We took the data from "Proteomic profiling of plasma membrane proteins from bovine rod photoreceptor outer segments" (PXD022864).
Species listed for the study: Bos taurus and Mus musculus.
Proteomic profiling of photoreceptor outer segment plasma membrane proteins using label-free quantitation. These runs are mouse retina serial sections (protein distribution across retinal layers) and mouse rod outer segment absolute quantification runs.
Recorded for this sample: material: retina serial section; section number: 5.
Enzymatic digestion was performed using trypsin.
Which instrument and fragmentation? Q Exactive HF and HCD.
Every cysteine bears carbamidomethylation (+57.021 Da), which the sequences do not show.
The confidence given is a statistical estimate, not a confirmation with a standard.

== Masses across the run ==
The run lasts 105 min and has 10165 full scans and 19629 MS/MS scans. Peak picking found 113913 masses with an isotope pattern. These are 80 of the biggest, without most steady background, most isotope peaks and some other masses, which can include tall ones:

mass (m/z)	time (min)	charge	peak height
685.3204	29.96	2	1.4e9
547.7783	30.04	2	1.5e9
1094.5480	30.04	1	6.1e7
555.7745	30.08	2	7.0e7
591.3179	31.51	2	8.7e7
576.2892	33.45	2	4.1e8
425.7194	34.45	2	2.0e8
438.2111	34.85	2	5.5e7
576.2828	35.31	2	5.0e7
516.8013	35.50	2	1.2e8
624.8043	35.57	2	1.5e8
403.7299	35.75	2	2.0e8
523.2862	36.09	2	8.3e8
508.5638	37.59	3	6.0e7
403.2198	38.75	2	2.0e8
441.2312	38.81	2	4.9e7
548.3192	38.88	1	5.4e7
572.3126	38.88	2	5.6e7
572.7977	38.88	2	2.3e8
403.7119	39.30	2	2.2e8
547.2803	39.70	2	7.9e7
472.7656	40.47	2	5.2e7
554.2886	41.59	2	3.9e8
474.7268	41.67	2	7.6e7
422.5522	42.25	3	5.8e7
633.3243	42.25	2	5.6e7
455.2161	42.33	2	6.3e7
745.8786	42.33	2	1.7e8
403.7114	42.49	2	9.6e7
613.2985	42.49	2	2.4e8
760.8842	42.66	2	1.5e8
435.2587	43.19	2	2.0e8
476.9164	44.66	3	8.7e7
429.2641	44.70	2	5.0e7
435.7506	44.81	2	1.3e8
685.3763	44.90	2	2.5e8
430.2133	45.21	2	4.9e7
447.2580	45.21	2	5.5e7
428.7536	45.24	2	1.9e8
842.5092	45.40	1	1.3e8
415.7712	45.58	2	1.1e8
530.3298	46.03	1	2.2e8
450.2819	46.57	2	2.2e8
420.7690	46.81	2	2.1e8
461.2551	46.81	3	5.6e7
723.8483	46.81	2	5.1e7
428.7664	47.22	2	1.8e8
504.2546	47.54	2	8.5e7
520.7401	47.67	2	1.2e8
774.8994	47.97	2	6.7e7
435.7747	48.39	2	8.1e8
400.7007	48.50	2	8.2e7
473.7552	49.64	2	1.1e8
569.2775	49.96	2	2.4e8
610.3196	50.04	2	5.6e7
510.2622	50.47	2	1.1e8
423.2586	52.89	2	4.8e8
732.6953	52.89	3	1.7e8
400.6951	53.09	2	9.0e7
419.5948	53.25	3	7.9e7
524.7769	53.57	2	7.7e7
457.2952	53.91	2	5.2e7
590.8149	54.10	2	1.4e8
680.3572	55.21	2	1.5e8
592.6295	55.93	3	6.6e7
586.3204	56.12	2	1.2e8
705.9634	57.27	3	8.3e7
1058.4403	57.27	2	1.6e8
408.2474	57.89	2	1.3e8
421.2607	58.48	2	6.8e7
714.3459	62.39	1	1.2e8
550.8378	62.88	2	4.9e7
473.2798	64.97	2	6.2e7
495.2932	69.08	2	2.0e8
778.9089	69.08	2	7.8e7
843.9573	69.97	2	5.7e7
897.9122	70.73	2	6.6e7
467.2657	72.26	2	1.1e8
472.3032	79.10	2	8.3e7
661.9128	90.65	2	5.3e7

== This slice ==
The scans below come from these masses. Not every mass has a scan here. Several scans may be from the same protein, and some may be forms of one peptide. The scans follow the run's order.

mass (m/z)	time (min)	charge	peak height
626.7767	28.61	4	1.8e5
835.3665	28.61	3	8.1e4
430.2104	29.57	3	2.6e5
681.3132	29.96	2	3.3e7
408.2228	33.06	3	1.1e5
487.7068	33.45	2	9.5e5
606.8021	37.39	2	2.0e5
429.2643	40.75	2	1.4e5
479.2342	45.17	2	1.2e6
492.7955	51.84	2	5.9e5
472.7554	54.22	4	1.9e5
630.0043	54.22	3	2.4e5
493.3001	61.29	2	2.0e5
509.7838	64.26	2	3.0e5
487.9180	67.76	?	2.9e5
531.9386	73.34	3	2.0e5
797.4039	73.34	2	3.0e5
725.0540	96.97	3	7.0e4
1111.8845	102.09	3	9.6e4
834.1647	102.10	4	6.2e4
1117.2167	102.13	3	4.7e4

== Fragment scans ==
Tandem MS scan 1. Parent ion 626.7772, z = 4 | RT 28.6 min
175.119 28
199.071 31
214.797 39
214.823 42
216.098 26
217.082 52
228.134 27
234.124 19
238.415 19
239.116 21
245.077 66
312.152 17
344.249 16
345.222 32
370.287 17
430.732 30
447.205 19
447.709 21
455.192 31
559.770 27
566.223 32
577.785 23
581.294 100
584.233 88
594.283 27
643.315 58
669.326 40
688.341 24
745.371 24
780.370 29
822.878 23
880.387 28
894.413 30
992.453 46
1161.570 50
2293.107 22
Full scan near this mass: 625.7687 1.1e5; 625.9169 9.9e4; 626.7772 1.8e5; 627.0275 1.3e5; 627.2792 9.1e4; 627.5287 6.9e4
Likeliest peptide: HTTDEPCESASQPGINHPENQR - 90%
Fragment assignments: 175.119 -> y1; 239.116 -> b2; 447.709 -> y7++; 455.192 -> b4; 566.223 -> b5-H2O; 581.294 -> y10++; 584.233 -> b5; 643.315 -> y5; 780.370 -> y6; 894.413 -> y7; 1161.570 -> y10

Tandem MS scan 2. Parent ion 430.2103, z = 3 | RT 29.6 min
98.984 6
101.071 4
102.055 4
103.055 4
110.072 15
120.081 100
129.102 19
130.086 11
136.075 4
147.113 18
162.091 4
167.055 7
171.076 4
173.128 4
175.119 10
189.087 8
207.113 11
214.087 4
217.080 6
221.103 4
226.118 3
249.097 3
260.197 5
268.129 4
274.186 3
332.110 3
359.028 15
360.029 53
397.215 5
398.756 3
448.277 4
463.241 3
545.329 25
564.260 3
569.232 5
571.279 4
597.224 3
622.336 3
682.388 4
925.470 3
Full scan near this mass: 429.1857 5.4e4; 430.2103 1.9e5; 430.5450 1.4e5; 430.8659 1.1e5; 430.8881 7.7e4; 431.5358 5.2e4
Likeliest peptide: FSEDQHPSTLK - 99%
Fragment assignments: 101.071 -> Imm-Q; 102.055 -> Imm-E; 110.072 -> Imm-H; 120.081 -> Imm-F; 129.102 -> y1-H2O; 130.086 -> y1-NH3; 147.113 -> y1; 171.076 -> internal ST-H2O; 189.087 -> internal ST; 207.113 -> a2; 217.080 -> internal SE; 260.197 -> y2; 332.110 -> internal SED; 397.215 -> y7-NH3++; 448.277 -> y4; 463.241 -> y8++; 545.329 -> y5; 571.279 -> y10++; 682.388 -> y6; 925.470 -> y8

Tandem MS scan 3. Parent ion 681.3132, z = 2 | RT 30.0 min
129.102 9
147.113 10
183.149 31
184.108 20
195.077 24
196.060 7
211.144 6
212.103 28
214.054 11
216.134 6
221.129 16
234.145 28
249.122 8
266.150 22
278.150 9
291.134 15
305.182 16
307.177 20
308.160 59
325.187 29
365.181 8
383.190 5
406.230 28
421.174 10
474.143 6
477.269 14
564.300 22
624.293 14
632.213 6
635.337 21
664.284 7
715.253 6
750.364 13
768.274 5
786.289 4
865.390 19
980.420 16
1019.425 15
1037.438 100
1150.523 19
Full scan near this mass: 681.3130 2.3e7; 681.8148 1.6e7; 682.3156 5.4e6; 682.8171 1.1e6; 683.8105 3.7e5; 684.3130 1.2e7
Likeliest peptide: NPLGDDDASATASK - 99%
Fragment assignments: 129.102 -> y1-H2O; 147.113 -> y1; 183.149 -> internal PL-CO; 184.108 -> a2; 195.077 -> b2-NH3; 211.144 -> internal PL; 212.103 -> b2; 216.134 -> y2-H2O; 234.145 -> y2; 305.182 -> y3; 307.177 -> b3-H2O; 308.160 -> b3-NH3; 325.187 -> b3; 365.181 -> b4-NH3; 383.190 -> internal PLGD; 406.230 -> y4; 477.269 -> y5; 564.300 -> y6; 624.293 -> y13++; 635.337 -> y7; 750.364 -> y8; 865.390 -> y9; 980.420 -> y10; 1019.425 -> y11-H2O; 1037.438 -> y11; 1150.523 -> y12

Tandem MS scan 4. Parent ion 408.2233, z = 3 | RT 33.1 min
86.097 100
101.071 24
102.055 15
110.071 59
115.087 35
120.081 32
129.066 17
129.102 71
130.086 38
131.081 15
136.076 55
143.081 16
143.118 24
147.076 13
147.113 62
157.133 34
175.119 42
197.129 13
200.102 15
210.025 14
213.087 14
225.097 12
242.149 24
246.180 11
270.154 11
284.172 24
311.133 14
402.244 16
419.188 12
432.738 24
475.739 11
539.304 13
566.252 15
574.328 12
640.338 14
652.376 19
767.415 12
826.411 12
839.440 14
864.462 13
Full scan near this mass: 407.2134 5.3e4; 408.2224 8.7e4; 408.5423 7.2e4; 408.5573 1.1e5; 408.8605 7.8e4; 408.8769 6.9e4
Likeliest peptide: AALQAQLQDHK - 99%
Fragment assignments: 86.097 -> Imm-L/I; 101.071 -> Imm-Q; 110.071 -> Imm-H; 115.087 -> a2; 129.102 -> y1-H2O; 130.086 -> y1-NH3; 143.081 -> b2; 147.113 -> y1; 200.102 -> y3++; 284.172 -> y2; 475.739 -> y8-NH3++; 640.338 -> y5; 839.440 -> y7

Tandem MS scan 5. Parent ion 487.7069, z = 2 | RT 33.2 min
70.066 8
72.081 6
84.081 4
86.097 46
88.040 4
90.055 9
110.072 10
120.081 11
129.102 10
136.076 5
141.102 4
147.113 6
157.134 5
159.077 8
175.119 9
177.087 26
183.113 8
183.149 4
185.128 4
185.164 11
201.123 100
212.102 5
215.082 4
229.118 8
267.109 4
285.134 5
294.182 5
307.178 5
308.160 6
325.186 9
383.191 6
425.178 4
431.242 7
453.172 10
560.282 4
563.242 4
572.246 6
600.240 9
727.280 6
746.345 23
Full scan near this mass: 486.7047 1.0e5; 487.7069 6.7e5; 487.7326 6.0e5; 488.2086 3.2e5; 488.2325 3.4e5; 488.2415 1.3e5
Relative to scan 3, the neutral mass is about 387.21 Da lighter. The peaks in common include that scan's b2 and b3. Shifted by that mass: scan 3's y5 to 90.055 (y1 here), y6 to 177.087 (y2 here).
Likeliest peptide: NPLGDDDASA - 99%
Fragment assignments: 70.066 -> Imm-P; 86.097 -> Imm-L/I; 88.040 -> Imm-D; 90.055 -> y1; 159.077 -> y2-H2O; 177.087 -> y2; 212.102 -> b2; 307.178 -> b3-H2O; 308.160 -> b3-NH3; 325.186 -> b3; 383.191 -> internal PLGD; 727.280 -> b7

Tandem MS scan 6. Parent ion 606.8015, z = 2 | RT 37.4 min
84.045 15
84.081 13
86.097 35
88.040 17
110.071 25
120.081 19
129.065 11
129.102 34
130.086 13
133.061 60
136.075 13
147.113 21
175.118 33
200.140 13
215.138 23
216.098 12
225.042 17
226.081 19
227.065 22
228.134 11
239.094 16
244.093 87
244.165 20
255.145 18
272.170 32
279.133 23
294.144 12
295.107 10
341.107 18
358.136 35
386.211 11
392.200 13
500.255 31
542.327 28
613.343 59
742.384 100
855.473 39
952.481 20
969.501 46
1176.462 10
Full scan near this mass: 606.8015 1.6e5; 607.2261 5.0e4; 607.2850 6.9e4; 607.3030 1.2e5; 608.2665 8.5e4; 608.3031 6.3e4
Likeliest peptide: DQNLEINNPR - 99%
Fragment assignments: 84.045 -> Imm-E-H2O; 86.097 -> Imm-L/I; 88.040 -> a1; 175.118 -> y1; 200.140 -> internal NL-CO; 216.098 -> a2; 226.081 -> b2-H2O; 227.065 -> b2-NH3; 228.134 -> internal NL; 244.093 -> b2; 255.145 -> y2-NH3; 272.170 -> y2; 341.107 -> b3-NH3; 358.136 -> b3; 386.211 -> y3; 500.255 -> y4; 613.343 -> y5; 742.384 -> y6; 855.473 -> y7; 952.481 -> y8-NH3; 969.501 -> y8

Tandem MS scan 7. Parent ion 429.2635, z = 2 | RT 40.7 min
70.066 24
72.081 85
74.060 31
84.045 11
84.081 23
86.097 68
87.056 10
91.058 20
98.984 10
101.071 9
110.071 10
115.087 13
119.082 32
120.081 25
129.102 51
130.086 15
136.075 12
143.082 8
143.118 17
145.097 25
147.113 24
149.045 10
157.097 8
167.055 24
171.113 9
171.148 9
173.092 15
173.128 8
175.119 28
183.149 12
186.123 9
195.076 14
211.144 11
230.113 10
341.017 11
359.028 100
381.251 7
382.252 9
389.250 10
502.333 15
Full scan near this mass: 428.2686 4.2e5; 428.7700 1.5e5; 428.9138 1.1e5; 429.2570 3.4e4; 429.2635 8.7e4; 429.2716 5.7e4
Likeliest peptide: AANVLITR - 95%
Fragment assignments: 72.081 -> Imm-V; 74.060 -> Imm-T; 86.097 -> Imm-L/I; 87.056 -> Imm-N; 115.087 -> a2; 143.082 -> b2; 175.119 -> y1; 389.250 -> y3; 502.333 -> y4

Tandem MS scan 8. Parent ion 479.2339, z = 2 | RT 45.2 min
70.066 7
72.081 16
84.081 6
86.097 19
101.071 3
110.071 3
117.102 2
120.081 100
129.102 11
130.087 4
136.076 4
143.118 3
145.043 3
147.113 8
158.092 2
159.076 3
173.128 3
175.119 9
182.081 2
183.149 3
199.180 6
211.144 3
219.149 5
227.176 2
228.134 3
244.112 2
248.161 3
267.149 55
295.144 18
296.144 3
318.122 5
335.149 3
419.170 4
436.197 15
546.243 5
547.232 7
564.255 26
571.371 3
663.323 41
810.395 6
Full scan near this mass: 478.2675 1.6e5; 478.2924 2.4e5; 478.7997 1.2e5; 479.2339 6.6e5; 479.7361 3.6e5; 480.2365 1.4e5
Likeliest peptide: FFVQTCR - 99%
Fragment assignments: 72.081 -> Imm-V; 101.071 -> Imm-Q; 120.081 -> Imm-F; 158.092 -> y1-NH3; 175.119 -> y1; 228.134 -> internal VQ; 267.149 -> a2; 295.144 -> b2; 318.122 -> y2-NH3; 335.149 -> y2; 419.170 -> y3-NH3; 436.197 -> y3; 546.243 -> y4-H2O; 547.232 -> y4-NH3; 564.255 -> y4; 663.323 -> y5; 810.395 -> y6

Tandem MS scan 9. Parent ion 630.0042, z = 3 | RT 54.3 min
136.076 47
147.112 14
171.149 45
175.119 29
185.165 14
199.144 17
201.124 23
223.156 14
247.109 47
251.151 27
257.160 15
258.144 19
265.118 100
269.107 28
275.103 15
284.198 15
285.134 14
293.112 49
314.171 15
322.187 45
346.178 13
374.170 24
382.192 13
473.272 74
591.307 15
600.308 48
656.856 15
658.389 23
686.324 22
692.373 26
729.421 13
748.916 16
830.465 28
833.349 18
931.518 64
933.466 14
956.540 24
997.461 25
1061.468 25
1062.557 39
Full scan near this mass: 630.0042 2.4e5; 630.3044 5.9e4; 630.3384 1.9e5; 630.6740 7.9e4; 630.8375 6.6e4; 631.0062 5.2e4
Likeliest peptide: EYVIALHMTTAGKPTQK - 99%
Fragment assignments: 136.076 -> Imm-Y; 147.112 -> y1; 223.156 -> internal LH-CO; 251.151 -> internal LH; 257.160 -> y2-H2O; 258.144 -> y2-NH3; 265.118 -> a2; 269.107 -> internal HM; 275.103 -> b2-H2O; 284.198 -> internal VIA; 293.112 -> b2; 322.187 -> internal ALH; 374.170 -> b3-H2O; 382.192 -> internal LHM; 473.272 -> y4; 591.307 -> y11-H2O++; 600.308 -> y11++; 656.856 -> y12++; 658.389 -> y6; 692.373 -> y13++; 729.421 -> y7; 748.916 -> y14++; 830.465 -> y8; 931.518 -> y9; 1062.557 -> y10

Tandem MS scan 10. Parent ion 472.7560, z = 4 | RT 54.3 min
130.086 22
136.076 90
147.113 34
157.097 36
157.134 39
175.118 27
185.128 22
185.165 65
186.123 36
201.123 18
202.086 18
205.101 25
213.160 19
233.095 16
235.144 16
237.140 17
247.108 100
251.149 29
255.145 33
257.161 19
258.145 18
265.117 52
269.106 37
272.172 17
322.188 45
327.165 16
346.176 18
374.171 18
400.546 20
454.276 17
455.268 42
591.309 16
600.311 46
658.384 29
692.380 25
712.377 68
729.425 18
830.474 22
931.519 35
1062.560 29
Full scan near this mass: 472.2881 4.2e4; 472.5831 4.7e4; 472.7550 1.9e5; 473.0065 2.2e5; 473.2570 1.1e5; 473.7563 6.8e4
The same neutral mass as scan 9, at another charge and at about the same time. Shared peaks include scan 9's y1, y6, y7, y8, y9, y10, y11++ and y13++.
Likeliest peptide: EYVIALHMTTAGKPTQK - 99%
Fragment assignments: 130.086 -> y1-NH3; 136.076 -> Imm-Y; 147.113 -> y1; 157.134 -> internal IA-CO; 185.128 -> internal IA; 185.165 -> internal VI-CO; 186.123 -> internal GK; 205.101 -> internal MT-CO; 213.160 -> internal VI; 233.095 -> internal MT; 237.140 -> y4++; 251.149 -> internal LH; 257.161 -> y2-H2O; 258.145 -> y2-NH3; 265.117 -> a2; 269.106 -> internal HM; 322.188 -> internal ALH; 327.165 -> internal PTQ; 374.171 -> b3-H2O; 400.546 -> y11+++; 591.309 -> y11-H2O++; 600.311 -> y11++; 658.384 -> y6; 692.380 -> y13++; 729.425 -> y7; 830.474 -> y8; 931.519 -> y9; 1062.560 -> y10

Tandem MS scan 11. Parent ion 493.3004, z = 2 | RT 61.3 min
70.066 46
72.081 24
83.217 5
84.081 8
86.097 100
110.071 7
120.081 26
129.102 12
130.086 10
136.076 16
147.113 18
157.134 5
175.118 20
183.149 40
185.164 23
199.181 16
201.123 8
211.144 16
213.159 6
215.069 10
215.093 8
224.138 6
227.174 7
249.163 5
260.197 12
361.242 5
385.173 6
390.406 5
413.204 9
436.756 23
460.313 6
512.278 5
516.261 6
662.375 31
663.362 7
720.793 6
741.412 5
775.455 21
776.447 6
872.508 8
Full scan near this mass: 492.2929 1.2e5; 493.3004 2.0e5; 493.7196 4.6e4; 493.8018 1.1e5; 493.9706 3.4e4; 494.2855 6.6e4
Likeliest peptide: LPLSDVTIK - 99%
Fragment assignments: 70.066 -> Imm-P; 72.081 -> Imm-V; 84.081 -> Imm-K-NH3; 86.097 -> Imm-L/I; 129.102 -> y1-H2O; 130.086 -> y1-NH3; 147.113 -> y1; 183.149 -> a2; 201.123 -> internal LS; 211.144 -> b2; 260.197 -> y2; 361.242 -> y3; 413.204 -> internal PLSD; 436.756 -> y8++; 460.313 -> y4; 662.375 -> y6; 775.455 -> y7; 872.508 -> y8

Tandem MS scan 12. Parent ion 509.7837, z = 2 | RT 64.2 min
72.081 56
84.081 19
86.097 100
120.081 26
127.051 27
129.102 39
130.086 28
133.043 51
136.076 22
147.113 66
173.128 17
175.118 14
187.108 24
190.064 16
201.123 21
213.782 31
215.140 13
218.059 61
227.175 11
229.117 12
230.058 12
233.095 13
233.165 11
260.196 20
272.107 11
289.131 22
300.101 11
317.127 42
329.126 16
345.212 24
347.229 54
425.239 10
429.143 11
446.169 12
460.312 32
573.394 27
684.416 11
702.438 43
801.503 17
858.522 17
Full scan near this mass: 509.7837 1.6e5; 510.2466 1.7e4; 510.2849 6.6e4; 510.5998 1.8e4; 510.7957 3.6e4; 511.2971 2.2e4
Likeliest peptide: CGVEIISLK - 99%
Fragment assignments: 72.081 -> Imm-V; 84.081 -> Imm-K-NH3; 86.097 -> Imm-L/I; 129.102 -> y1-H2O; 130.086 -> y1-NH3; 133.043 -> a1; 147.113 -> y1; 173.128 -> internal IS-CO; 190.064 -> a2; 201.123 -> internal IS; 218.059 -> b2; 227.175 -> internal II; 229.117 -> internal VE; 260.196 -> y2; 289.131 -> a3; 317.127 -> b3; 347.229 -> y3; 446.169 -> b4; 460.312 -> y4; 573.394 -> y5; 702.438 -> y6; 801.503 -> y7; 858.522 -> y8

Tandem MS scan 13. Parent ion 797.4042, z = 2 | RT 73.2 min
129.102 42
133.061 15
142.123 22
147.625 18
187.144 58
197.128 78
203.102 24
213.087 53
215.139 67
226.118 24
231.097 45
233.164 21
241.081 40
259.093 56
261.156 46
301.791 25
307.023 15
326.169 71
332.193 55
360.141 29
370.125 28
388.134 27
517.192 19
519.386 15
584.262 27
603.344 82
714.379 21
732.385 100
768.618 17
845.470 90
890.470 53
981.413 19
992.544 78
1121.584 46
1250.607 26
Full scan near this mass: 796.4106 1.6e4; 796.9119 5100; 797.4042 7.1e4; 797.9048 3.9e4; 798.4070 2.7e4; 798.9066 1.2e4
Likeliest peptide: LTEEEFIEGTLANK - 99%
Fragment assignments: 129.102 -> y1-H2O; 187.144 -> a2; 197.128 -> b2-H2O; 203.102 -> internal TE-CO; 213.087 -> internal TE-H2O; 215.139 -> b2; 231.097 -> internal TE; 241.081 -> internal EE-H2O; 259.093 -> internal EE; 261.156 -> y2; 326.169 -> b3-H2O; 332.193 -> y3; 360.141 -> internal TEE; 370.125 -> internal EEE-H2O; 388.134 -> internal EEE; 584.262 -> b5-H2O; 603.344 -> y6; 714.379 -> y7-H2O; 732.385 -> y7; 845.470 -> y8; 992.544 -> y9; 1121.584 -> y10; 1250.607 -> y11

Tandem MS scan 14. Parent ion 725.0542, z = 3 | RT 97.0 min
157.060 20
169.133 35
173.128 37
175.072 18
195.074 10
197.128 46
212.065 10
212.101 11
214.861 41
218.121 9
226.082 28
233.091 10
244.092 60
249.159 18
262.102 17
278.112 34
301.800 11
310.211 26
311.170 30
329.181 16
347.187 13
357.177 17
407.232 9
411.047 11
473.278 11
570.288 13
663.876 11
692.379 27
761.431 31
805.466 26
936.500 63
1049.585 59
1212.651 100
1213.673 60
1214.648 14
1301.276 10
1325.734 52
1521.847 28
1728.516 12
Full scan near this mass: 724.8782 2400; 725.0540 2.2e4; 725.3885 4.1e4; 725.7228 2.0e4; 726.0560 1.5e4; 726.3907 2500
Likeliest peptide: SSSIYNPVIYIMLNKQFR - 99%
Fragment assignments: 157.060 -> b2-H2O; 169.133 -> internal PV-CO; 175.072 -> b2; 197.128 -> internal PV; 212.101 -> internal NP; 244.092 -> b3-H2O; 262.102 -> b3; 278.112 -> internal YN; 310.211 -> internal PVI; 311.170 -> internal NPV; 357.177 -> b4-H2O; 692.379 -> y5; 761.431 -> y12++; 805.466 -> y6; 936.500 -> y7; 1049.585 -> y8; 1212.651 -> y9; 1325.734 -> y10; 1521.847 -> y12

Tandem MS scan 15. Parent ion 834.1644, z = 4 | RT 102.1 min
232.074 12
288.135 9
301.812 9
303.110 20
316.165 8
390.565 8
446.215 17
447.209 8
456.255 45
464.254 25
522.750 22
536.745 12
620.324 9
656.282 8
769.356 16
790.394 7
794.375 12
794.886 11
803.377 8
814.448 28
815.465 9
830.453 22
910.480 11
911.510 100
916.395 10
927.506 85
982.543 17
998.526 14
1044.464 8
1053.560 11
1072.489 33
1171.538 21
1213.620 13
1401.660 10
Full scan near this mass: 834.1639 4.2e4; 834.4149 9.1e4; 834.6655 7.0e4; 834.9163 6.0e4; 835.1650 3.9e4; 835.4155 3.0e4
Likeliest peptide: FGENHAIM(+15.99)GVVFTWIM(+15.99)ALACAAPPLVGWSR - 90%
Fragment assignments: 232.074 -> internal AC; 288.135 -> internal TW; 303.110 -> internal ACA; 456.255 -> y8++; 536.745 -> b10++; 656.282 -> b6; 769.356 -> b7; 794.375 -> b14-H2O++; 803.377 -> b14++; 814.448 -> y7; 911.510 -> y8; 916.395 -> b8; 982.543 -> y9; 1072.489 -> b10; 1171.538 -> b11; 1213.620 -> y11; 1401.660 -> b13-H2O

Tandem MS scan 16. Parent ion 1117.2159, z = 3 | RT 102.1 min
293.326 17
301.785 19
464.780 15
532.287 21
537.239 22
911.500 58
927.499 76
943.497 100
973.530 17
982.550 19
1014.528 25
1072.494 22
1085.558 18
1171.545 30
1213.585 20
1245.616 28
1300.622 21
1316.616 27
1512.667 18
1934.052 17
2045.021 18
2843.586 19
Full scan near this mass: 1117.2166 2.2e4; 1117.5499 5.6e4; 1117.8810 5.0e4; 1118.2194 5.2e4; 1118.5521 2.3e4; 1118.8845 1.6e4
Likeliest peptide: FGENHAIM(+15.99)GVVFTWIMALACAAPPLVGW(+31.99)SR - 35%
Fragment assignments: 537.239 -> y4; 943.497 -> y8; 1014.528 -> y9; 1072.494 -> b10; 1085.558 -> y10; 1171.545 -> b11; 1245.616 -> y11; 1300.622 -> b12-H2O; 1316.616 -> y12

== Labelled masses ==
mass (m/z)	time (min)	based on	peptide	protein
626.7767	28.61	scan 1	HTTDEPCESASQPGINHPENQR	Pdzph1
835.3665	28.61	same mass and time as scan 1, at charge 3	HTTDEPCESASQPGINHPENQR	Pdzph1
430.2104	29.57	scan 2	FSEDQHPSTLK	Syne2
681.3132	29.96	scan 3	NPLGDDDASATASK	Rho
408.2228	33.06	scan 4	AALQAQLQDHK	Syne2
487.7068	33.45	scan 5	NPLGDDDASA	Rho
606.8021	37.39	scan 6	DQNLEINNPR	Pdzph1
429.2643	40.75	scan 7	AANVLITR	Cdk9
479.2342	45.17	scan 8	FFVQTCR	Hmgb1 (or a close relative)
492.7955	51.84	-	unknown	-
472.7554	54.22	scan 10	EYVIALHMTTAGKPTQK	Rcvrn
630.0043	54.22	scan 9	EYVIALHMTTAGKPTQK	Rcvrn
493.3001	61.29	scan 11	LPLSDVTIK	Syne2
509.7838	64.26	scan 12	CGVEIISLK	Acsl1
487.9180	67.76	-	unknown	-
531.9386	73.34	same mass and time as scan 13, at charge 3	LTEEEFIEGTLANK	Rcvrn
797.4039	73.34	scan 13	LTEEEFIEGTLANK	Rcvrn
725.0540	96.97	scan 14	SSSIYNPVIYIMLNKQFR	Rho
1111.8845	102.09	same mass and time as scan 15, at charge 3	FGENHAIM(+15.99)GVVFTWIM(+15.99)ALACAAPPLVGWSR	Rho
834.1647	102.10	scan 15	FGENHAIM(+15.99)GVVFTWIM(+15.99)ALACAAPPLVGWSR	Rho
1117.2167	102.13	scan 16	FGENHAIM(+15.99)GVVFTWIMALACAAPPLVGW(+31.99)SR (only a guess)	Rho, if the peptide is right

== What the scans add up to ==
- Scans 1 and 6: 2 peptides of Uncharacterized protein (Pdzph1, Q8BGR1). These scans cover residues 264-285 and 781-790 of its 1238 residues.
- Scans 2, 4 and 11: 3 peptides of Nesprin-2 (Syne2, Q6ZWQ0). These scans cover residues 4326-4336, 4756-4766 and 5545-5553 of its 6874 residues.
- Scans 3, 5, 14 and 15: 4 peptides of Rhodopsin (Rho, P15409). These scans cover residues 148-177, 297-314 and 326-339 of its 348 residues. Scan 16 may belong here too.
- Scans 9, 10 and 13: 2 peptides of Recoverin (Rcvrn, P34057). These scans cover residues 85-101 and 167-180 of its 202 residues.